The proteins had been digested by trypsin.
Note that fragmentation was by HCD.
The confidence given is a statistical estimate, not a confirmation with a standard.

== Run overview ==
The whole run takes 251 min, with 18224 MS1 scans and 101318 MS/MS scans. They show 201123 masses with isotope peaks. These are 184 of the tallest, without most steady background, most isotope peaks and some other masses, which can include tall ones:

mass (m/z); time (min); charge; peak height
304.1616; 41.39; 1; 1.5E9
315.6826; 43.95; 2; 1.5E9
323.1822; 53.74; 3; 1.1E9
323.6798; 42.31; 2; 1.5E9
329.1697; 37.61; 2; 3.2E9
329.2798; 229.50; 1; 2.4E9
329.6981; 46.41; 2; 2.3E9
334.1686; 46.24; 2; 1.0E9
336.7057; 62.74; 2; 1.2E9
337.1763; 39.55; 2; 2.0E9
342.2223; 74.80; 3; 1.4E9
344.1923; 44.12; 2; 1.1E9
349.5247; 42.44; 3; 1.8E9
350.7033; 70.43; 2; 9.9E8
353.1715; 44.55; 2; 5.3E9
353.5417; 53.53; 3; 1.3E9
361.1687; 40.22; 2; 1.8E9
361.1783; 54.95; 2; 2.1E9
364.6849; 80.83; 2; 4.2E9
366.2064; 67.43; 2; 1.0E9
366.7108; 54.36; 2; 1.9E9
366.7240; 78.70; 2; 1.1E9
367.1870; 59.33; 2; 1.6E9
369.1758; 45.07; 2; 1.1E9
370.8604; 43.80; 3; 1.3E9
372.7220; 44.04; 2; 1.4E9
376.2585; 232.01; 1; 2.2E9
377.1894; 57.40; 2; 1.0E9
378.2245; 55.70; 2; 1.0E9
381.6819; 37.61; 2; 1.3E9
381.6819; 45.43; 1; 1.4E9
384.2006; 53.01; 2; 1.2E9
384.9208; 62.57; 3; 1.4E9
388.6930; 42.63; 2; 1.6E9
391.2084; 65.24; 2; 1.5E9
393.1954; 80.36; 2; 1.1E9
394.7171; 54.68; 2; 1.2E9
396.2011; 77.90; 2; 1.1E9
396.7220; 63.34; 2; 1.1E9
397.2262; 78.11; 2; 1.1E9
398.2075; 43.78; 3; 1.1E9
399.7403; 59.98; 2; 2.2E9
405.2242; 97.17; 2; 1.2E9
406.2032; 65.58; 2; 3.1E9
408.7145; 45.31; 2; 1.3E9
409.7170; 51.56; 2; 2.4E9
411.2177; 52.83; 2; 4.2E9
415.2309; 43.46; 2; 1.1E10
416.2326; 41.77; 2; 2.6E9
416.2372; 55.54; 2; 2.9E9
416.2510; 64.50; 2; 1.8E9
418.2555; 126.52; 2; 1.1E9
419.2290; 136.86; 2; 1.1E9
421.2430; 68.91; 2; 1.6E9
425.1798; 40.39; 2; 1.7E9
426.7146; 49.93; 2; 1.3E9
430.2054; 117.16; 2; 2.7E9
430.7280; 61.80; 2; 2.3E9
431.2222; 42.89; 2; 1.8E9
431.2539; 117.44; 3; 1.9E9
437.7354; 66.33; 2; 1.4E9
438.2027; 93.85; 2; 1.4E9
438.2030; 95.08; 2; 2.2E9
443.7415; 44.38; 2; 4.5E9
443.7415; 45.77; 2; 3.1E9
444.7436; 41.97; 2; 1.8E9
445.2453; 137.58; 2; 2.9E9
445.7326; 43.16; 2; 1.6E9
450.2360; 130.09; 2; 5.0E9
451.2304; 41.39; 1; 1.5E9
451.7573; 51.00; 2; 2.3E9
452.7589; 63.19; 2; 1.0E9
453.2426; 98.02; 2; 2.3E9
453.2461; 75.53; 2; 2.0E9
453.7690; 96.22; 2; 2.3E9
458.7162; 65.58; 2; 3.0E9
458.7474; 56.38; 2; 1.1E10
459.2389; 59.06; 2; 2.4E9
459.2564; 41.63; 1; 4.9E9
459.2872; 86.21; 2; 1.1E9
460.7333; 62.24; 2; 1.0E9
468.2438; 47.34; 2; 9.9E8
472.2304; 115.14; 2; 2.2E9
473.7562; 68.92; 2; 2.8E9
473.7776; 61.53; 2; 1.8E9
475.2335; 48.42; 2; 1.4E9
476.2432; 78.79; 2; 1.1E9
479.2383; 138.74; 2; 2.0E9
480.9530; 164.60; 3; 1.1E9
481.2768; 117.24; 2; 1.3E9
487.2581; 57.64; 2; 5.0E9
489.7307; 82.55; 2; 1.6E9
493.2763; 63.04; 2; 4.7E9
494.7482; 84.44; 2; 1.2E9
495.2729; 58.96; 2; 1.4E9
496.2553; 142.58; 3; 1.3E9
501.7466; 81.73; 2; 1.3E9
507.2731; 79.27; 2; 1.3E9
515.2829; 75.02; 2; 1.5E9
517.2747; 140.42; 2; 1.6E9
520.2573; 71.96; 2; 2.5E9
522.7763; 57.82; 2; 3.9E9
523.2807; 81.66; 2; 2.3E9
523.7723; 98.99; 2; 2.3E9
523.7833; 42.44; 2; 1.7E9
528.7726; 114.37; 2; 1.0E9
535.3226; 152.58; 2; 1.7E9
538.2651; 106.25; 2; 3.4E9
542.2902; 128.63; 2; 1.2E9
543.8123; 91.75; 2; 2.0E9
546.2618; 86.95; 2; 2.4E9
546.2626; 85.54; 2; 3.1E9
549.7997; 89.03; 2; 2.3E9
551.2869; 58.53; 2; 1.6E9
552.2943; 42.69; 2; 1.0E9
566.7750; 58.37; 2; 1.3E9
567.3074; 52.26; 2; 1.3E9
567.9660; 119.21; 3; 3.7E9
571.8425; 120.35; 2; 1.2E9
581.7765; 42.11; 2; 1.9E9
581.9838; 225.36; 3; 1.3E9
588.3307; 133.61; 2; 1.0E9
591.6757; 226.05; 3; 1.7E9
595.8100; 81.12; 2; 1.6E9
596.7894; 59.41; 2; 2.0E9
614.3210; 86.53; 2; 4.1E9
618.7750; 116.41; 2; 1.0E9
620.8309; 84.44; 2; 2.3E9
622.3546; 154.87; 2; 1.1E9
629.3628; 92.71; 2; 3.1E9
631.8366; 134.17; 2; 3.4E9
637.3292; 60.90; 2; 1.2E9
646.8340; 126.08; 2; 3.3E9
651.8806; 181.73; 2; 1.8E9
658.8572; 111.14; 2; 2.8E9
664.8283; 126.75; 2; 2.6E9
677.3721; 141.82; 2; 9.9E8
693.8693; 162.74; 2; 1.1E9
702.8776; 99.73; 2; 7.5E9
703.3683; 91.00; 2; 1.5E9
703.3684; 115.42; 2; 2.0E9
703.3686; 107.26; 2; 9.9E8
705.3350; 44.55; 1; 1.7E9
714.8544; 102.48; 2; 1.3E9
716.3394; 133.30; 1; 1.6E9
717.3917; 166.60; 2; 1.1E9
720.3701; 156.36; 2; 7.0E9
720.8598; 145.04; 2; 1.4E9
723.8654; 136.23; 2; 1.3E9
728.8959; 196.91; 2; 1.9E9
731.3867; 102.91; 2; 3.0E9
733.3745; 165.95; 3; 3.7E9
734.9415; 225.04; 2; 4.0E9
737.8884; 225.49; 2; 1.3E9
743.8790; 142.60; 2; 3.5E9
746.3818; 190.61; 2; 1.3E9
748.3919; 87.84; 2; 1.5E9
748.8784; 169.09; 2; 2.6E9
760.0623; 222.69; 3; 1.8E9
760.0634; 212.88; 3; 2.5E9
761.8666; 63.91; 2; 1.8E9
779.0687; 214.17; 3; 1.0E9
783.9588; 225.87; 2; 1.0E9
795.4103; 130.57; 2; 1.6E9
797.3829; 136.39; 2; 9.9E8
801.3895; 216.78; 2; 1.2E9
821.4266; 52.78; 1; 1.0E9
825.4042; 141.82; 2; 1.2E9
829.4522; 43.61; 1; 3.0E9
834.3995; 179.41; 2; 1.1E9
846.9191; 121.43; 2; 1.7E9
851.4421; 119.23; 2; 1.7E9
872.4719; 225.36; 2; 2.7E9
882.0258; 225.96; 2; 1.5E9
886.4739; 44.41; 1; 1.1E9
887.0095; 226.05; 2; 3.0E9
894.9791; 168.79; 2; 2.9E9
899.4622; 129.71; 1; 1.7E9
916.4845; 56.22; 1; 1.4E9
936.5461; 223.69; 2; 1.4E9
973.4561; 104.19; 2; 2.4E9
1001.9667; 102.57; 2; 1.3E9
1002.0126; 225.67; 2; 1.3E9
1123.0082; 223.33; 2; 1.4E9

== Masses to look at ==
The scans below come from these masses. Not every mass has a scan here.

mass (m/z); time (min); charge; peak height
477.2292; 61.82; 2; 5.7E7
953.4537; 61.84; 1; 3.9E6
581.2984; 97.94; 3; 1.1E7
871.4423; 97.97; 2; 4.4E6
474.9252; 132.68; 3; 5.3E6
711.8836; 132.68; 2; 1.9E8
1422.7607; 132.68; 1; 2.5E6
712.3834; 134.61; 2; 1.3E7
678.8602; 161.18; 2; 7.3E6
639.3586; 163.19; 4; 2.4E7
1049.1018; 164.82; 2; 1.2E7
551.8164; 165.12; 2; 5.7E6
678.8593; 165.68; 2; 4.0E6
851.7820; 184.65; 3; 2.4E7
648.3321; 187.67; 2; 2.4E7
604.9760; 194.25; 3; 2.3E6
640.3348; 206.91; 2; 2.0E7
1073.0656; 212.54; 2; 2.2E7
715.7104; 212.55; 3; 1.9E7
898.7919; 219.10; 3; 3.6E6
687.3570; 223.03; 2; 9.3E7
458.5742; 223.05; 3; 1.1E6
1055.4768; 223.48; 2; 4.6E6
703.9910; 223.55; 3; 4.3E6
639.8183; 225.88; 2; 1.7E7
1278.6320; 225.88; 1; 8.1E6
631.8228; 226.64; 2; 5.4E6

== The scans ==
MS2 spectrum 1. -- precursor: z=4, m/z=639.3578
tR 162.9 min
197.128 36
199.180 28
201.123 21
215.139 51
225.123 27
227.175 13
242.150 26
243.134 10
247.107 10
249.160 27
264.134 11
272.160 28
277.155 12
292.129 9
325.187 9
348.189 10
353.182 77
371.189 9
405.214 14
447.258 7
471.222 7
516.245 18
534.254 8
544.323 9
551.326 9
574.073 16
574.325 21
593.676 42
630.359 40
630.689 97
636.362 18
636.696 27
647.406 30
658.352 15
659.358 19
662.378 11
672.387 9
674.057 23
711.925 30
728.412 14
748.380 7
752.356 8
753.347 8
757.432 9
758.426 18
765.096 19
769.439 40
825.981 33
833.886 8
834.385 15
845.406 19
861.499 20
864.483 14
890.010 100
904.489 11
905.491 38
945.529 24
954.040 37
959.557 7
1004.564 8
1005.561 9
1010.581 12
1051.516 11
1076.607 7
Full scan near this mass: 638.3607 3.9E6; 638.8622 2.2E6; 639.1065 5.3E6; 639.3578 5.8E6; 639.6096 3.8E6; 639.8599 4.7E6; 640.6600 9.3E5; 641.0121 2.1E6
Peak identities:
348.19 y4
447.26 y5
647.41 y13++
711.93 y14++
769.44 y15++
825.98 y16++
861.50 y17++
890.01 y18++
593.68 y18+++
954.04 y19++
636.36 y19+++
1010.58 y20++
674.06 y20+++
728.41 y21+++
243.13 b2
371.19 b3
534.25 b4
272.16 y6-NH3++
945.53 y19-NH3++
225.12 b2-H2O
353.18 b3-H2O
516.25 b4-H2O
215.14 a2
242.15 int(LQ)
249.16 int(YL-CO)
264.13 int(QY-CO)
277.16 int(YL)
292.13 int(QY)
405.21 int(LQY)
636.70 y19+++ iso1
Best match: ELQYLQGAIDEPKRPLAAIVGGSK as its M+1 isotope, 99%

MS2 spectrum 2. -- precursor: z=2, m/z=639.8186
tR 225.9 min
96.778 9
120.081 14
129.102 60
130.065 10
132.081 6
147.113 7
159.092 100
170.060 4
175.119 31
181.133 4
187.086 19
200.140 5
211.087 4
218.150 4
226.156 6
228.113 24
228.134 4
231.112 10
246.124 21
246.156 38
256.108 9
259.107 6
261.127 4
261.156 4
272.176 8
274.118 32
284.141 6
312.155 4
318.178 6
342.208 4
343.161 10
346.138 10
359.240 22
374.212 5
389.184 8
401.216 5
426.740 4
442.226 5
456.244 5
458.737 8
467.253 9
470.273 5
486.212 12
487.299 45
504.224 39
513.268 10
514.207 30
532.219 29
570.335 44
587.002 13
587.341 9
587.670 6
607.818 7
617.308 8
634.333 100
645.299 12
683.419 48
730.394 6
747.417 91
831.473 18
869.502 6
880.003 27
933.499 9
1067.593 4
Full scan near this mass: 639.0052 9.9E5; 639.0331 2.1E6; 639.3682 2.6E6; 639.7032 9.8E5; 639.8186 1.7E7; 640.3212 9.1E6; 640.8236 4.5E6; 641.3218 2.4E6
Peak identities:
175.12 y1
246.16 y2
359.24 y3
487.30 y4
634.33 y5
747.42 y6
374.21 y6++
933.50 y7
467.25 y7++
259.11 b2
346.14 b3
532.22 b4
645.30 b5
470.27 y4-NH3
570.34 y5-CH4SO
617.31 y5-NH3
683.42 y6-CH4SO
730.39 y6-NH3
869.50 y7-CH4SO
458.74 y7-NH3++
514.21 b4-H2O
231.11 a2
504.22 a4
607.82 parent-CH4SO++
246.12 int(SW-CO)
256.11 int(SW-H2O)
261.13 int(LM[Oxidation])
274.12 int(SW)
389.18 int(LM[Oxidation]Q)
120.08 Imm-F
159.09 Imm-W
Best match: [Gln->pyro-Glu]-QFSWLM[Oxidation]QLAR, 99%

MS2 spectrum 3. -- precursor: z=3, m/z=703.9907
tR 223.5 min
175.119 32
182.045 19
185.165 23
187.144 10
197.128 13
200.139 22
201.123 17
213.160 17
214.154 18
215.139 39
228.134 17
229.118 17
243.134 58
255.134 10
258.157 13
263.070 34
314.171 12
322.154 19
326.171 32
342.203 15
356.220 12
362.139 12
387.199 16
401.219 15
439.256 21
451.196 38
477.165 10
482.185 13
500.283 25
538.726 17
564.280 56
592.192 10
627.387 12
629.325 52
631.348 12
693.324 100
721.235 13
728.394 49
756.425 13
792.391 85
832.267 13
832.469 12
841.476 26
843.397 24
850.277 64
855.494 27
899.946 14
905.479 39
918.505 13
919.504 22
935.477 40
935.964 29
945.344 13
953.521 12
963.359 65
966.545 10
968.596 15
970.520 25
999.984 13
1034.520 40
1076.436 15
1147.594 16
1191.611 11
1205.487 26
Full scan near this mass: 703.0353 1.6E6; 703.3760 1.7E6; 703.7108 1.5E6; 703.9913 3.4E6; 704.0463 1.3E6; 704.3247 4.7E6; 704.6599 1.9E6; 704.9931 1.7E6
Peak identities:
175.12 y1
322.15 y2
451.20 y3
564.28 y4
693.32 y5
792.39 y6
905.48 y7
1034.52 y8
1147.59 y9
263.07 b2
362.14 b3
477.17 b4
592.19 b5
721.24 b6
850.28 b7
963.36 b8
1076.44 b9
1205.49 b10
258.16 y2-CH4SO
387.20 y3-CH4SO
500.28 y4-CH4SO
629.33 y5-CH4SO
728.39 y6-CH4SO
841.48 y7-CH4SO
970.52 y8-CH4SO
832.27 b7-H2O
945.34 b8-H2O
185.17 int(LV-CO)
201.12 int(VE-CO)
213.16 int(LV)
215.14 int(EI-CO)
229.12 int(VE)
243.13 int(EI)
342.20 int(ELV)
356.22 int(EIL)
Best match: DM[Oxidation]VDDEEILELVELEM[Oxidation]R, 99%

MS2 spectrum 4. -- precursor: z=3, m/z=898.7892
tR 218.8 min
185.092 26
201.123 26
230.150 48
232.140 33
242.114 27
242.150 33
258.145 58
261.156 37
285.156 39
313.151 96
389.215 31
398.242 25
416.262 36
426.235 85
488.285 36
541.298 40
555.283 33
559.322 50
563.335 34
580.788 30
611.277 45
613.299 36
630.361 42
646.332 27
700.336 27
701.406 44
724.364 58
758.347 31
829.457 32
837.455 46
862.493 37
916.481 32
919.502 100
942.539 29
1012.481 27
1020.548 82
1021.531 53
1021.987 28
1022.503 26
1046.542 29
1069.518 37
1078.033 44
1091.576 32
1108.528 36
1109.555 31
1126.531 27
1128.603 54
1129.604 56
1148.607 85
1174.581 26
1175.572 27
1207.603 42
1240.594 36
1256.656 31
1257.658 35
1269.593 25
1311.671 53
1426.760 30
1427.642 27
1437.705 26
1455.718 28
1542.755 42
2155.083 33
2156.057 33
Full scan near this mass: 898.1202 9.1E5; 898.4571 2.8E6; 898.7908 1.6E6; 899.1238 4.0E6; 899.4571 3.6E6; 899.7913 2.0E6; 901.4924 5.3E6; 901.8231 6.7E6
Peak identities:
232.14 y2
416.26 y4
563.34 y5
919.50 y9
1020.55 y10
1091.58 y11
1148.61 y12
1311.67 y13
185.09 a2
242.11 a3
242.15 int(ALG)
285.16 int(LGN)
398.24 int(ILGN)
Best match: DPGDQVILGNTC[Carbamidomethyl]LYGATGGELFALGR, 90%

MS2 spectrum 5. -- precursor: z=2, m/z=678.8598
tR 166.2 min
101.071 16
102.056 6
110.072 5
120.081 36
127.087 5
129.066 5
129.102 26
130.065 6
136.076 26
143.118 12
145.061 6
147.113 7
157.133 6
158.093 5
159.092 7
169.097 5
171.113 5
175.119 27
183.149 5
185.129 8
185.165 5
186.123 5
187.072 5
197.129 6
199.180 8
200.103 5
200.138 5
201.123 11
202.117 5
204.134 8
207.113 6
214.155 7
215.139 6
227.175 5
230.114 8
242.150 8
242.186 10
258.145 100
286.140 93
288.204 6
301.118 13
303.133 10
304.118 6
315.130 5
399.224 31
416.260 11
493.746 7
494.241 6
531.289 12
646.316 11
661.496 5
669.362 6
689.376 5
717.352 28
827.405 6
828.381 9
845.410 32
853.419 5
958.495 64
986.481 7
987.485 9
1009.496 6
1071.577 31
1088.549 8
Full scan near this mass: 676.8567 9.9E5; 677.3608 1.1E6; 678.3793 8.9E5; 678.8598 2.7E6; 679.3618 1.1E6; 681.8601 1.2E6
Peak identities:
175.12 y1
288.20 y2
416.26 y3
531.29 y4
646.32 y5
717.35 y6
845.41 y7
958.50 y8
1071.58 y9
286.14 b2
399.22 b3
158.09 y1-NH3
827.41 y7-H2O
828.38 y7-NH3
145.06 a1
258.15 a2
187.07 int(AD)
199.18 int(LI-CO)
200.10 int(QA)
214.16 int(LQ-CO)
227.18 int(LI)
242.15 int(LQ)
315.13 int(QAD)
101.07 Imm-Q
Best match: [Carbamidomethyl]-DLILQADDQLR, 60%; else D[Carbamidomethyl]LILQADDQLR, 10%
Too few site-determining ions to place the modification firmly.

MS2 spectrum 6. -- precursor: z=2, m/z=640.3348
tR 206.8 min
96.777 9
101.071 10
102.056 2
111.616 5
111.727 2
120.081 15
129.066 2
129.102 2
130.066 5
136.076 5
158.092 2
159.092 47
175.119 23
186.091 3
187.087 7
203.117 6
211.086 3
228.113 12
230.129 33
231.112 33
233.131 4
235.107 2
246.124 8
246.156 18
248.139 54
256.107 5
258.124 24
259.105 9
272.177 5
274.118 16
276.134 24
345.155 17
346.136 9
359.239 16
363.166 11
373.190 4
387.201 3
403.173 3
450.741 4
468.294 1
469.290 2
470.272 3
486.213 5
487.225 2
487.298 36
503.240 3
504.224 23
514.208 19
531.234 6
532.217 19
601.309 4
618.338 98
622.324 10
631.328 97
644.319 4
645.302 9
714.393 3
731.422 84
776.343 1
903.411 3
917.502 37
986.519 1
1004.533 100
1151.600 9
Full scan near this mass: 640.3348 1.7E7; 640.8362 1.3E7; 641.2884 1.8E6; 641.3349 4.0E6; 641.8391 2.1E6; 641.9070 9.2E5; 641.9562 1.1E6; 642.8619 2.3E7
Relative to scan 2, this peptide measures about 1.03 Da heavier. The peaks in common include scan 2's y1, y2, y3 and y4.
Peak identities:
175.12 y1
246.16 y2
359.24 y3
487.30 y4
618.34 y5
731.42 y6
917.50 y7
1004.53 y8
1151.60 y9
276.13 b2
363.17 b3
158.09 y1-NH3
469.29 y4-H2O
470.27 y4-NH3
601.31 y5-NH3
714.39 y6-NH3
450.74 y7-NH3++
986.52 y8-H2O
258.12 b2-H2O
259.11 b2-NH3
345.16 b3-H2O
346.14 b3-NH3
531.23 b4-H2O
532.22 b4-NH3
644.32 b5-H2O
645.30 b5-NH3
776.34 b6-NH3
903.41 b7-H2O
101.07 a1
248.14 a2
631.33 parent-H2O++
235.11 int(FS)
246.12 int(SW-CO)
256.11 int(SW-H2O)
274.12 int(SW)
373.19 int(LMQ)
387.20 int(SWL)
120.08 Imm-F
159.09 Imm-W
Best match: QFSWLMQLAR, 99%

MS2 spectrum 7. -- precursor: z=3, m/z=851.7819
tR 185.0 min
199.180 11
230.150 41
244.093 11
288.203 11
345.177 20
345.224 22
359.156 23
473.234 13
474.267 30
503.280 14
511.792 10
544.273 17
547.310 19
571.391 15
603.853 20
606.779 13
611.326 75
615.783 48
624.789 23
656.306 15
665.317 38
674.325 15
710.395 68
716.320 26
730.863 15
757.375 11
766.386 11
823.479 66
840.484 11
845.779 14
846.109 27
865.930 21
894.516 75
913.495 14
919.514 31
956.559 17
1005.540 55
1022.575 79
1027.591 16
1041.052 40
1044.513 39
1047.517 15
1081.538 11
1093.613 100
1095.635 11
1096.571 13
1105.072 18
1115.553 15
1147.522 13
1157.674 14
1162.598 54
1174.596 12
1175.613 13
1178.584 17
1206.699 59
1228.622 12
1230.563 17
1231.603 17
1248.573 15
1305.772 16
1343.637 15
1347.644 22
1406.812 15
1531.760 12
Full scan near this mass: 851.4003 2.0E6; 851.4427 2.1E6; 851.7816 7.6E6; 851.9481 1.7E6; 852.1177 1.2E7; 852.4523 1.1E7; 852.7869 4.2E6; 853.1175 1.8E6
Peak identities:
956.56 y8
1093.61 y9
547.31 y9++
1206.70 y10
603.85 y10++
1305.77 y11
1005.54 b18++
Best match: LAC[Carbamidomethyl]GDPLPEPTPVLHRLE[Methyl]LDSPL, 20%; else LAC[Carbamidomethyl]GDPLPEPTPVLHR[Methyl]LELDSPL, 20%
Too few site-determining ions to place the modification firmly.

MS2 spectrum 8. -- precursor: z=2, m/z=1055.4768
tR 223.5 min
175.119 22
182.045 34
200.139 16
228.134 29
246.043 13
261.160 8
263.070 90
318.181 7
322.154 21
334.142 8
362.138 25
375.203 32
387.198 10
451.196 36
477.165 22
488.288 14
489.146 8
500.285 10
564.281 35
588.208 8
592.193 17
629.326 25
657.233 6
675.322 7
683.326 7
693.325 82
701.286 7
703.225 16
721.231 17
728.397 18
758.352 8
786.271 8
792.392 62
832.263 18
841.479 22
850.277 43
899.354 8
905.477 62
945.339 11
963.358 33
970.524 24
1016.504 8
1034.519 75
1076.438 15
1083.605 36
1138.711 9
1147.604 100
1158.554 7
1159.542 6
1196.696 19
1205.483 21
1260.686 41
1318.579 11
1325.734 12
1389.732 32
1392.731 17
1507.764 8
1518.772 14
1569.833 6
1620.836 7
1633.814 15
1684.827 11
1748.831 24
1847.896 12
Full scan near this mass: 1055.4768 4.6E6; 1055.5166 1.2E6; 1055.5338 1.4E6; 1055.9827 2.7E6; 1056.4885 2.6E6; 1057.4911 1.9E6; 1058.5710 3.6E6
The same neutral mass as scan 3, in a different charge state and at about the same time. The peaks in common include that scan's y2, y3, y4, y5, y6, y7, y8 and y9.
Peak identities:
175.12 y1
322.15 y2
451.20 y3
564.28 y4
693.33 y5
792.39 y6
905.48 y7
1034.52 y8
1147.60 y9
1260.69 y10
1389.73 y11
1518.77 y12
1633.81 y13
1748.83 y14
1847.90 y15
263.07 b2
362.14 b3
477.17 b4
592.19 b5
721.23 b6
850.28 b7
963.36 b8
1076.44 b9
1205.48 b10
1318.58 b11
387.20 y3-CH4SO
500.29 y4-CH4SO
629.33 y5-CH4SO
728.40 y6-CH4SO
841.48 y7-CH4SO
970.52 y8-CH4SO
1016.50 y8-H2O
1083.61 y9-CH4SO
1196.70 y10-CH4SO
1325.73 y11-CH4SO
1684.83 y14-CH4SO
657.23 b6-CH4SO
703.23 b6-H2O
832.26 b7-H2O
334.14 a3
489.15 int(DDEE)
Best match: DM[Oxidation]VDDEEILELVELEM[Oxidation]R, 90%

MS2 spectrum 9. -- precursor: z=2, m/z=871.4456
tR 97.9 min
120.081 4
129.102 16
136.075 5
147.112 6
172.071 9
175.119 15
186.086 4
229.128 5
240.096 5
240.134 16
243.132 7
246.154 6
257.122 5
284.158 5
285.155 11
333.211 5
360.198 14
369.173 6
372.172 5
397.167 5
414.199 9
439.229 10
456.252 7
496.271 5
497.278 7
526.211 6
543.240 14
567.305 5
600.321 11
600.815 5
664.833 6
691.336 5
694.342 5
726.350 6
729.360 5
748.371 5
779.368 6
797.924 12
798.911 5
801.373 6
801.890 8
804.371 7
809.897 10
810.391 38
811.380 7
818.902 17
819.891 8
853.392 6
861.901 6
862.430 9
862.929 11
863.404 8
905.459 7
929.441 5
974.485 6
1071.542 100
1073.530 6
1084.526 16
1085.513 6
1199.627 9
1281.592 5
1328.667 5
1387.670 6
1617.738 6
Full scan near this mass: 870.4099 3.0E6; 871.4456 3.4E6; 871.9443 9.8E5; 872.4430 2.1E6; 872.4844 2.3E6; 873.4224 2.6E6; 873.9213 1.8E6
Peak identities:
175.12 y1
246.15 y2
360.20 y3
804.37 y7
974.49 y9
1071.54 y10
1199.63 y11
600.32 y11++
1328.67 y12
664.83 y12++
729.36 y13++
172.07 b2
285.16 b3
414.20 b4
543.24 b5
229.13 y2-NH3
397.17 b4-NH3
526.21 b5-NH3
862.43 parent-H2O++
862.93 parent-NH3++
186.09 int(NA)
243.13 int(LE)
372.17 int(LEE)
Best match: GNLEEKPGLSIEDNAR, 90%

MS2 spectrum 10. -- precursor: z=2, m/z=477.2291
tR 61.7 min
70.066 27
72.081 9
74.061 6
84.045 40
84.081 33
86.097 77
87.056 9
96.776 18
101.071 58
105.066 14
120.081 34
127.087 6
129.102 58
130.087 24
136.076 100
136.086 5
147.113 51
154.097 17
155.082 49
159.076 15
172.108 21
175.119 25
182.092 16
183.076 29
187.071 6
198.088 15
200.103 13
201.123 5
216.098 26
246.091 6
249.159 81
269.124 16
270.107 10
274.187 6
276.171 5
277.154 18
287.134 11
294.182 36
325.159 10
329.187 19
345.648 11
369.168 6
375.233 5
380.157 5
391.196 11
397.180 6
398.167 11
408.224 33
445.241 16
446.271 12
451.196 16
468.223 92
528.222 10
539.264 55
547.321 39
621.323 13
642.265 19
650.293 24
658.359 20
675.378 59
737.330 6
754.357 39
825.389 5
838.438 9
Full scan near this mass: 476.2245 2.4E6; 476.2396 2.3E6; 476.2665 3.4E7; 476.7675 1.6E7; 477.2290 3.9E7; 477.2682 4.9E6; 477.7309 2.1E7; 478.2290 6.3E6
Peak identities:
147.11 y1
294.18 y2
408.22 y3
539.26 y4
754.36 y6
825.39 y7
200.10 b2
287.13 b3
129.10 y1-H2O
130.09 y1-NH3
276.17 y2-H2O
277.15 y2-NH3
391.20 y3-NH3
650.29 y5-NH3
737.33 y6-NH3
369.17 y6-NH3++
182.09 b2-H2O
183.08 b2-NH3
269.12 b3-H2O
270.11 b3-NH3
397.18 b4-H2O
398.17 b4-NH3
528.22 b5-H2O
642.27 b6-H2O
101.07 a1
172.11 a2
468.22 parent-H2O++
159.08 int(AS)
198.09 int(SQ-H2O)
216.10 int(SQ)
246.09 int(MN)
84.05 Imm-Q-NH3
84.08 Imm-K-NH3
87.06 Imm-N
120.08 Imm-F
Best match: QASQMNFK, 99%

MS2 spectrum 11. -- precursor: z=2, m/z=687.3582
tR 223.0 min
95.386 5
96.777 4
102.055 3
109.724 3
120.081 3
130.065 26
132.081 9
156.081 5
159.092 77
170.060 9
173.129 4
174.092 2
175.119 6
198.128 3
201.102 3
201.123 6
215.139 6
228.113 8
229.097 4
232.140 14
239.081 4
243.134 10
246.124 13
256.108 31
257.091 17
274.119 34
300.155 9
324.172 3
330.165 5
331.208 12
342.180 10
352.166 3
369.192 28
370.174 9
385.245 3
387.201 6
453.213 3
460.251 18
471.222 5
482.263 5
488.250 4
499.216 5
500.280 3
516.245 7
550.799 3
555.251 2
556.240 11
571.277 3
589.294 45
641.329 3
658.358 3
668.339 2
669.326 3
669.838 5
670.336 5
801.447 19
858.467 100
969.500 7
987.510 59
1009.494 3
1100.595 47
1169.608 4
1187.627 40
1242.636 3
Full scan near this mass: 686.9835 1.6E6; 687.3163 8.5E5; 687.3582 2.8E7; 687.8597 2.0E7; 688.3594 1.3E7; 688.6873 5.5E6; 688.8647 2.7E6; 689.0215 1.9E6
Peak identities:
175.12 y1
232.14 y2
331.21 y3
460.25 y4
589.29 y5
801.45 y7
858.47 y8
987.51 y9
1100.60 y10
550.80 y10++
1187.63 y11
274.12 b2
387.20 b3
516.25 b4
969.50 y9-H2O
1169.61 y11-H2O
256.11 b2-H2O
369.19 b3-H2O
555.25 b5-H2O
668.34 b6-H2O
246.12 a2
488.25 a4
173.13 int(SL-CO)
201.12 int(SL)
215.14 int(LE-CO)
243.13 int(LE)
300.16 int(LEG)
330.17 int(SLE)
102.06 Imm-E
159.09 Imm-W
Best match: WSLEGLVT[Formyl]EVGR, 90%

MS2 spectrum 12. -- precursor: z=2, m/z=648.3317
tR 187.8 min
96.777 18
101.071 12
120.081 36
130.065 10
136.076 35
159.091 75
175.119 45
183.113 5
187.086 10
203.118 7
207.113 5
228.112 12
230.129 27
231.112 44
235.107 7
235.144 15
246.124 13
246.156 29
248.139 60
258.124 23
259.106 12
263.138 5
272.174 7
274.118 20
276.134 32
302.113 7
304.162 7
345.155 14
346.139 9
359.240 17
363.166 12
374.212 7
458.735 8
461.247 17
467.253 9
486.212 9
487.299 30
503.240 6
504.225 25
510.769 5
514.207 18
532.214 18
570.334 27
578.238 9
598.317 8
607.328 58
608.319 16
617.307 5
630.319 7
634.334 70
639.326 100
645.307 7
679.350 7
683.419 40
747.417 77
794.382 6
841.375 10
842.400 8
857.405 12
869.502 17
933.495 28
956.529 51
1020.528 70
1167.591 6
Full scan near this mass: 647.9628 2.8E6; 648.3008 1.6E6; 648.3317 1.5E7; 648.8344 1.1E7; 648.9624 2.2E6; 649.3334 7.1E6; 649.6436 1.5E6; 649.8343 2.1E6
Against scan 6, this peptide measures about 15.99 Da heavier. Shared peaks include scan 6's b2, b3, y1, y2, y3 and y4. Shifted by that mass: that scan's y5 to 634.33, y6 to 747.42, y7 to 933.50, y8 to 1020.53, y9 to 1167.59.
Peak identities:
175.12 y1
246.16 y2
359.24 y3
487.30 y4
634.33 y5
747.42 y6
374.21 y6++
933.50 y7
467.25 y7++
1020.53 y8
510.77 y8++
1167.59 y9
276.13 b2
363.17 b3
570.33 y5-CH4SO
617.31 y5-NH3
683.42 y6-CH4SO
869.50 y7-CH4SO
458.74 y7-NH3++
956.53 y8-CH4SO
258.12 b2-H2O
259.11 b2-NH3
345.16 b3-H2O
346.14 b3-NH3
532.21 b4-NH3
645.31 b5-NH3
101.07 a1
248.14 a2
639.33 parent-H2O++
207.11 int(FS-CO)
235.11 int(FS)
246.12 int(SW-CO)
274.12 int(SW)
120.08 Imm-F
159.09 Imm-W
Best match: QFSWLM[Oxidation]QLAR, 99%

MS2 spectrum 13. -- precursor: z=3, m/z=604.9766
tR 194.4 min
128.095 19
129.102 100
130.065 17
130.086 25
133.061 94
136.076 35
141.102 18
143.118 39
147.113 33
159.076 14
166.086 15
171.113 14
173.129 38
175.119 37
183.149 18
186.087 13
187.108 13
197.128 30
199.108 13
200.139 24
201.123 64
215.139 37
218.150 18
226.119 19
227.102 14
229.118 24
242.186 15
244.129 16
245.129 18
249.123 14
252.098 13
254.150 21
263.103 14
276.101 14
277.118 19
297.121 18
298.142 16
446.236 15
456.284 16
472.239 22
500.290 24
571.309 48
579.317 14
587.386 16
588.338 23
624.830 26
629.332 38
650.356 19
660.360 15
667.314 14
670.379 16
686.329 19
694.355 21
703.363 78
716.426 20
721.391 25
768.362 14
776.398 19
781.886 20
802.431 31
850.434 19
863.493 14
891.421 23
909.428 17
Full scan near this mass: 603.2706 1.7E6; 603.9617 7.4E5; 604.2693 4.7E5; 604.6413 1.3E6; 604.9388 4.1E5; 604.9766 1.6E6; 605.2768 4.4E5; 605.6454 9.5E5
Peak identities:
147.11 y1
218.15 y2
650.36 y6
721.39 y7
850.43 y8
129.10 y1-H2O
130.09 y1-NH3
200.14 y2-H2O
201.12 y2-NH3
Best match: HSQLLTDPAEAADFVAK, 90%

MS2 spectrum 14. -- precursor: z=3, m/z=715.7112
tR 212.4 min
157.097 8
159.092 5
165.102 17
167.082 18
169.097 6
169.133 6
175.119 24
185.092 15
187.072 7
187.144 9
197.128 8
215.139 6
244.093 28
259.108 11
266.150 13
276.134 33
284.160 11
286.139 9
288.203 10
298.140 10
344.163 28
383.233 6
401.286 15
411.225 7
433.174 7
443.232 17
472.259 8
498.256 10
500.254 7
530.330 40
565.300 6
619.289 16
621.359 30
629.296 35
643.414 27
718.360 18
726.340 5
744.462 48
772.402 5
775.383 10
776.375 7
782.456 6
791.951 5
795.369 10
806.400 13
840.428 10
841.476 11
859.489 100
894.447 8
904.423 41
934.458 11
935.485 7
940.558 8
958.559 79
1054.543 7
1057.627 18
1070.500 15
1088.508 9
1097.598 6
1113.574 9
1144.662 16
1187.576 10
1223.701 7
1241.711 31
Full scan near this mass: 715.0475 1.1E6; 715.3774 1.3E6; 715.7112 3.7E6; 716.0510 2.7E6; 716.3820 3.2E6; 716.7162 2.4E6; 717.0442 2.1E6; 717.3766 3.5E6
Peak identities: -
Best match: unassigned

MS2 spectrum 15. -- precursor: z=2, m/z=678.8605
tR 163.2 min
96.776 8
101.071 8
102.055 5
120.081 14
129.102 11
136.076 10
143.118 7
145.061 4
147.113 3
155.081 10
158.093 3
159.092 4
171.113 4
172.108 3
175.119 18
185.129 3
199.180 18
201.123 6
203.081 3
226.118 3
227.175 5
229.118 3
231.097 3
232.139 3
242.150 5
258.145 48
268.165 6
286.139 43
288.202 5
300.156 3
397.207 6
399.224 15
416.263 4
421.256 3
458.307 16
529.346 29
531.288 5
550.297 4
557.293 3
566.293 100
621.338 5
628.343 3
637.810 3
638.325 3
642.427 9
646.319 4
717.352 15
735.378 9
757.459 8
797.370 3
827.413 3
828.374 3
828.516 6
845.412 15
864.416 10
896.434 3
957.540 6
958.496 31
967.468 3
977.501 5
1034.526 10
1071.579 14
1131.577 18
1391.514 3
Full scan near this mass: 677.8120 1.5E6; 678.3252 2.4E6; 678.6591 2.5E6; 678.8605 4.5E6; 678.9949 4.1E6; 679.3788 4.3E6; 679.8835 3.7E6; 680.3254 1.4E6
Peak identities:
175.12 y1
288.20 y2
416.26 y3
531.29 y4
646.32 y5
717.35 y6
845.41 y7
958.50 y8
1071.58 y9
286.14 b2
399.22 b3
158.09 y1-NH3
145.06 a1
258.15 a2
101.07 Imm-Q
Best match: [Carbamidomethyl]-DLILQADDQLR, 55%; else D[Carbamidomethyl]LILQADDQLR, 15%
Too few site-determining ions to place the modification firmly.

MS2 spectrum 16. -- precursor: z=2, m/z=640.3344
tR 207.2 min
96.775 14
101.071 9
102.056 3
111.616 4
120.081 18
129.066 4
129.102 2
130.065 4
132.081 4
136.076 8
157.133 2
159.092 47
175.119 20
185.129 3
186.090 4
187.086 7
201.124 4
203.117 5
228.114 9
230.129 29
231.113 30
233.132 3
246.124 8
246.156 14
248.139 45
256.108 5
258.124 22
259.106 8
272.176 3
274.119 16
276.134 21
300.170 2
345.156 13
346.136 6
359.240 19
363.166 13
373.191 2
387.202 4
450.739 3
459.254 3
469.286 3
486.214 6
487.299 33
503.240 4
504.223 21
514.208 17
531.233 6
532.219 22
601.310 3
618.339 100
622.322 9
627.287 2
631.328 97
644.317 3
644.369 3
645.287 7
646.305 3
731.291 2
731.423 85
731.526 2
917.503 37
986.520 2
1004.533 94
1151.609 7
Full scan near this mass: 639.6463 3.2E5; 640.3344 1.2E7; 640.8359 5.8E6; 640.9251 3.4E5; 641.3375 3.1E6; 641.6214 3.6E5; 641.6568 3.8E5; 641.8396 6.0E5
The same precursor as scan 6 and at about the same time. Shared peaks include scan 6's y2, y3, y4, y5, y6, y7, y8 and y9.
Peak identities:
175.12 y1
246.16 y2
359.24 y3
487.30 y4
618.34 y5
731.42 y6
917.50 y7
459.25 y7++
1004.53 y8
1151.61 y9
276.13 b2
363.17 b3
469.29 y4-H2O
601.31 y5-NH3
450.74 y7-NH3++
986.52 y8-H2O
258.12 b2-H2O
259.11 b2-NH3
345.16 b3-H2O
346.14 b3-NH3
531.23 b4-H2O
532.22 b4-NH3
644.32 b5-H2O
101.07 a1
248.14 a2
631.33 parent-H2O++
157.13 int(LA-CO)
185.13 int(LA)
246.12 int(SW-CO)
256.11 int(SW-H2O)
272.18 int(WL-CO)
274.12 int(SW)
300.17 int(WL)
373.19 int(LMQ)
387.20 int(SWL)
120.08 Imm-F
159.09 Imm-W
Best match: QFSWLMQLAR, 99%

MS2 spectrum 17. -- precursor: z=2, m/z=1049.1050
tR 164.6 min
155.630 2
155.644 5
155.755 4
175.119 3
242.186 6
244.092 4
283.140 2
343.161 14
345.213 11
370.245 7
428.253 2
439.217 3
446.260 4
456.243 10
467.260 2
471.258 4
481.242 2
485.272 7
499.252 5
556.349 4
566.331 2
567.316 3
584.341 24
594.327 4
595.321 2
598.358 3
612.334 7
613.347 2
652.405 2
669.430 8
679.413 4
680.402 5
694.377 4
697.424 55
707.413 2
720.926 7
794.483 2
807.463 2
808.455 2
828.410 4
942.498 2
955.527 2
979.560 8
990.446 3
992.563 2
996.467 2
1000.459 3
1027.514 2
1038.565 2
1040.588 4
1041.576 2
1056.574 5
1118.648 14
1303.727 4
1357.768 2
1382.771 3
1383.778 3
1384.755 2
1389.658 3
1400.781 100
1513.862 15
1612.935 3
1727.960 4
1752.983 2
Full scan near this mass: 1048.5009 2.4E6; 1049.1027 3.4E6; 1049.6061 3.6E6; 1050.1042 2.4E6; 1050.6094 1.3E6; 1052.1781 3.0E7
Peak identities: -
Best match: no peptide assigned

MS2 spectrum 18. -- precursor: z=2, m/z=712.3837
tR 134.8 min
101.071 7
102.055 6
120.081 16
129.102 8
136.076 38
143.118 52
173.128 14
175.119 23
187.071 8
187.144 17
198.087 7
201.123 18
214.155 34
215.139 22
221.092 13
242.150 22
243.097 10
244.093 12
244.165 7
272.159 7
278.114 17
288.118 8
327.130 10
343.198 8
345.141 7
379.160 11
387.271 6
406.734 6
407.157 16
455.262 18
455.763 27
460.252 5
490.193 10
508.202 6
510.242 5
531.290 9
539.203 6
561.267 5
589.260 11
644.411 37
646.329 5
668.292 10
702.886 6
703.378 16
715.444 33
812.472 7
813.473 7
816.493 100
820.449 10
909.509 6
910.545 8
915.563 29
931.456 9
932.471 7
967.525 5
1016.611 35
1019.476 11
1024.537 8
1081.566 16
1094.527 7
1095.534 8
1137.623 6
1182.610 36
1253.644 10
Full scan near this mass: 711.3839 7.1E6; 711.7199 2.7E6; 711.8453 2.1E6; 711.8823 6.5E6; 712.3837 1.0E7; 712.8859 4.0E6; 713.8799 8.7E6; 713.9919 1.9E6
Peak identities:
175.12 y1
816.49 y8
915.56 y9
1016.61 y10
221.09 b2
278.11 b3
407.16 b4
508.20 b5
490.19 b5-H2O
589.26 b6-H2O
379.16 a4
244.09 int(GGE)
288.12 int(GET)
345.14 int(GGET)
102.06 Imm-E
136.08 Imm-Y
Best match: YGGETVSAGSILIR as its M+1 isotope, 90%

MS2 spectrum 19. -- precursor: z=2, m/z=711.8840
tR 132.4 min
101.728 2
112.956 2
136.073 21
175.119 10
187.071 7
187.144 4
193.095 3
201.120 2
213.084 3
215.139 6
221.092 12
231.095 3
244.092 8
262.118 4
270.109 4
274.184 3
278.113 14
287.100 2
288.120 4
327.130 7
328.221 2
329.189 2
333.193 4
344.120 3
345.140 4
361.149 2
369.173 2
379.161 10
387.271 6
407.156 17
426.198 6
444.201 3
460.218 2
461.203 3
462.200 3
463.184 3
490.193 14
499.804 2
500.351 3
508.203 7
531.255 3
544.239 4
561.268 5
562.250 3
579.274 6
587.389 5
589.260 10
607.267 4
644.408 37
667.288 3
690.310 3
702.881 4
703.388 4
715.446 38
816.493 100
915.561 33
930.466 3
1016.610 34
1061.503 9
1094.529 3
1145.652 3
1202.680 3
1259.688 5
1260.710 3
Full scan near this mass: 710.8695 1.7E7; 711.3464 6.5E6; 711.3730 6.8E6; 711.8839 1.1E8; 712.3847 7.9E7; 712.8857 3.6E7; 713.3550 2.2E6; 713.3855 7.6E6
Peak identities:
175.12 y1
816.49 y8
915.56 y9
1016.61 y10
1145.65 y11
1202.68 y12
1259.69 y13
221.09 b2
278.11 b3
407.16 b4
508.20 b5
607.27 b6
499.80 y10-H2O++
490.19 b5-H2O
589.26 b6-H2O
193.10 a2
379.16 a4
579.27 a6
702.88 parent-H2O++
187.07 int(GE)
244.09 int(GGE)
270.11 int(GET-H2O)
288.12 int(GET)
345.14 int(GGET)
136.07 Imm-Y
703.39 parent-H2O++ iso1
Best match: YGGETVSAGSILIR, 98%

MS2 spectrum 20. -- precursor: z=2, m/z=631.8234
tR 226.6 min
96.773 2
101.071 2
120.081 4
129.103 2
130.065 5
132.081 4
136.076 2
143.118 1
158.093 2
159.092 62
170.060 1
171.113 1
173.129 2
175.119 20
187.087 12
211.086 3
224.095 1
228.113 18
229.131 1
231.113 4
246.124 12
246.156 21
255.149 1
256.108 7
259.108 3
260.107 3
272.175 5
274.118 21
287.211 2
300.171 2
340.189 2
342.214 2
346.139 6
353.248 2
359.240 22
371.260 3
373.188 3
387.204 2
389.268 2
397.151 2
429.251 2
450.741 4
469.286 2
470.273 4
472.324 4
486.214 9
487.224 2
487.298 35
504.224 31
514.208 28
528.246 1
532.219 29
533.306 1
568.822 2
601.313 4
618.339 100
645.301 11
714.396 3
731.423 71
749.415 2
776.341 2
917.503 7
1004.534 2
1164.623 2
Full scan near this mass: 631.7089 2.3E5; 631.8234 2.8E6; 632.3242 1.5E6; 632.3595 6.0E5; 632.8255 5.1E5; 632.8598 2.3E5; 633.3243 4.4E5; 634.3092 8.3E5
Relative to scan 2, this peptide measures about 15.99 Da lighter. The peaks in common include that scan's b2, b3, b4, b5, y1, y2, y3 and y4. Moved by the same mass: scan 2's y5 to 618.34, y6 to 731.42, y7 to 917.50.
Peak identities:
175.12 y1
246.16 y2
359.24 y3
487.30 y4
618.34 y5
731.42 y6
917.50 y7
1004.53 y8
259.11 b2
346.14 b3
532.22 b4
645.30 b5
776.34 b6
158.09 y1-NH3
229.13 y2-NH3
342.21 y3-NH3
469.29 y4-H2O
470.27 y4-NH3
601.31 y5-NH3
714.40 y6-NH3
450.74 y7-NH3++
514.21 b4-H2O
231.11 a2
504.22 a4
246.12 int(SW-CO)
256.11 int(SW-H2O)
260.11 int(MQ)
272.18 int(WL-CO)
274.12 int(SW)
300.17 int(WL)
373.19 int(LMQ)
387.20 int(SWL)
101.07 Imm-Q
120.08 Imm-F
159.09 Imm-W
Best match: [Gln->pyro-Glu]-QFSWLMQLAR, 99%

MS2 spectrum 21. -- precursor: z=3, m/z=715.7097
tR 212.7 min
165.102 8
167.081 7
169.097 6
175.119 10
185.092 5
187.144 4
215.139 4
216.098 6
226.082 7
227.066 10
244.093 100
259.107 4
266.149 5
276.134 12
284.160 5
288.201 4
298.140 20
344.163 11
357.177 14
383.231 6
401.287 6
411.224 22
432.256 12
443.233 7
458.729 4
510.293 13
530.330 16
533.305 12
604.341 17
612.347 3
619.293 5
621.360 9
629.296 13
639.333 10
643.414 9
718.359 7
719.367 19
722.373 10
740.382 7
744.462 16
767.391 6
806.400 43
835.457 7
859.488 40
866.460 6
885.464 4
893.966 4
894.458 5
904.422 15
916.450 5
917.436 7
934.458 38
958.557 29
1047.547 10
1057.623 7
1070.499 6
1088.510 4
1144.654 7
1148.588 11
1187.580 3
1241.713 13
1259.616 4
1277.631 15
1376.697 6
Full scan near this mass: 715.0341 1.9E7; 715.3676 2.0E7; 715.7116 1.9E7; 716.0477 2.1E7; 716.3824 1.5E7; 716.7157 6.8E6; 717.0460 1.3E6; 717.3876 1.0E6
Peak identities: -
Best match: no peptide assigned

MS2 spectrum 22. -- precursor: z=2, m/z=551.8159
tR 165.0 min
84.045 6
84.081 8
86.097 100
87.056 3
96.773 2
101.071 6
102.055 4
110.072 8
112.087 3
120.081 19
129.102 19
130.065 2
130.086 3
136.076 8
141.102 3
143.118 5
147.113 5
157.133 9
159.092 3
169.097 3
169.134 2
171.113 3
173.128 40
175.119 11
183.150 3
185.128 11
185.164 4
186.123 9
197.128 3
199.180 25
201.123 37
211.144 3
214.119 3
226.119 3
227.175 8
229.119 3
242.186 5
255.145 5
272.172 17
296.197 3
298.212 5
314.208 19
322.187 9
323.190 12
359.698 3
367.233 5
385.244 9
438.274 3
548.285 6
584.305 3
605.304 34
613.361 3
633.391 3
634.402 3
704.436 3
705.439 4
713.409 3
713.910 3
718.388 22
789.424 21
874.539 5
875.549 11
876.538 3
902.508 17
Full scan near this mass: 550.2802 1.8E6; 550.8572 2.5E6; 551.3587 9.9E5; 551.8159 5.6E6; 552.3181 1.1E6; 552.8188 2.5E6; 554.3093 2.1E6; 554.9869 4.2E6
Peak identities:
175.12 y1
272.17 y2
548.29 y4
605.30 y5
718.39 y6
359.70 y6++
789.42 y7
902.51 y8
201.12 b2
314.21 b3
385.24 b4
255.15 y2-NH3
296.20 b3-H2O
367.23 b4-H2O
173.13 a2
143.12 int(LG-CO)
157.13 int(LA-CO)
171.11 int(LG)
185.13 int(LA)
199.18 int(IL-CO)
227.18 int(IL)
298.21 int(ILA)
84.05 Imm-E-H2O
86.10 Imm-L/I
102.06 Imm-E
112.09 Imm-R-NH3
120.08 Imm-F
Best match: SILALGFEPR, 99%

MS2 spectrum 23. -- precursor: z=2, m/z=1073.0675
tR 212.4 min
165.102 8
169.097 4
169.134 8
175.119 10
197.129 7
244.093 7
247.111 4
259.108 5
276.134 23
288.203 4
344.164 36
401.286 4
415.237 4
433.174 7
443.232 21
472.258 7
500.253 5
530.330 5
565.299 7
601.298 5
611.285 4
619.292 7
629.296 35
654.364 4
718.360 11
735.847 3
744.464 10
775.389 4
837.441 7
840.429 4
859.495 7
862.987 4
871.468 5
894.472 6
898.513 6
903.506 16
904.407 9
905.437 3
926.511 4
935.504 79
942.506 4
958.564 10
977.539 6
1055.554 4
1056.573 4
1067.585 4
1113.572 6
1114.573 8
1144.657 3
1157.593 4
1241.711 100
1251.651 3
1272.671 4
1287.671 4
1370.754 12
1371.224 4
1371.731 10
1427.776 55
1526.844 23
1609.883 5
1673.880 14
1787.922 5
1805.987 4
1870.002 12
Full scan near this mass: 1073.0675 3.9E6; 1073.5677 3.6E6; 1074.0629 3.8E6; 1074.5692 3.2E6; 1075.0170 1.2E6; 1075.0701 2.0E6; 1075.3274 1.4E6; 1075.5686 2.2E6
Peak identities:
744.46 y6
859.50 y7
958.56 y8
1144.66 y10
1241.71 y11
1370.75 y12
1427.78 y13
1526.84 y14
1673.88 y15
837.44 y15++
1870.00 y17
935.50 y17++
276.13 b2
472.26 b4
619.29 b5
718.36 b6
775.39 b7
1609.88 y15-CH4SO
903.51 y17-CH4SO++
926.51 y17-H2O++
259.11 b2-NH3
654.36 b6-CH4SO
840.43 b8-CH4SO
169.13 int(PV-CO)
197.13 int(PV)
247.11 int(VM[Oxidation])
344.16 int(PVM[Oxidation])
Best match: FQPVM[Oxidation]VGEPSVVDT[Formyl]IEILK, 25%

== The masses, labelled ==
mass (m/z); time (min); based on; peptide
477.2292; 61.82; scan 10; QASQMNFK
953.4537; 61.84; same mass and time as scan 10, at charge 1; QASQMNFK
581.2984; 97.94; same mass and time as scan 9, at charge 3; GNLEEKPGLSIEDNAR
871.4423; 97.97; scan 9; GNLEEKPGLSIEDNAR
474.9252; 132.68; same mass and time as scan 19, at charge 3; YGGETVSAGSILIR
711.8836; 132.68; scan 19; YGGETVSAGSILIR
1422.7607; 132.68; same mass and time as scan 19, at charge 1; YGGETVSAGSILIR
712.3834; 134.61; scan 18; YGGETVSAGSILIR as its M+1 isotope
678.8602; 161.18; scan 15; [Carbamidomethyl]-DLILQADDQLR (uncertain)
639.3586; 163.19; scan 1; ELQYLQGAIDEPKRPLAAIVGGSK as its M+1 isotope
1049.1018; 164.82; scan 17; unknown
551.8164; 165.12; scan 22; SILALGFEPR
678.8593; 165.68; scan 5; [Carbamidomethyl]-DLILQADDQLR (uncertain)
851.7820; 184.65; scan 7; LAC[Carbamidomethyl]GDPLPEPTPVLHRLE[Methyl]LDSPL (only a guess)
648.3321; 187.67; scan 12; QFSWLM[Oxidation]QLAR
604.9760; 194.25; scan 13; HSQLLTDPAEAADFVAK
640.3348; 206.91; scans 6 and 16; QFSWLMQLAR
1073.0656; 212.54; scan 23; FQPVM[Oxidation]VGEPSVVDT[Formyl]IEILK (only a guess)
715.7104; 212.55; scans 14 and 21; unknown
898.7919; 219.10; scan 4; DPGDQVILGNTC[Carbamidomethyl]LYGATGGELFALGR
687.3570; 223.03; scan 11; WSLEGLVT[Formyl]EVGR
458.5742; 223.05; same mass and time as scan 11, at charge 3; WSLEGLVT[Formyl]EVGR
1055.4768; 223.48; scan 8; DM[Oxidation]VDDEEILELVELEM[Oxidation]R
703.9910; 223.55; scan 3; DM[Oxidation]VDDEEILELVELEM[Oxidation]R
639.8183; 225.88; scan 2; [Gln->pyro-Glu]-QFSWLM[Oxidation]QLAR
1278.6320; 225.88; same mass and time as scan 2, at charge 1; [Gln->pyro-Glu]-QFSWLM[Oxidation]QLAR
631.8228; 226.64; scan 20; [Gln->pyro-Glu]-QFSWLMQLAR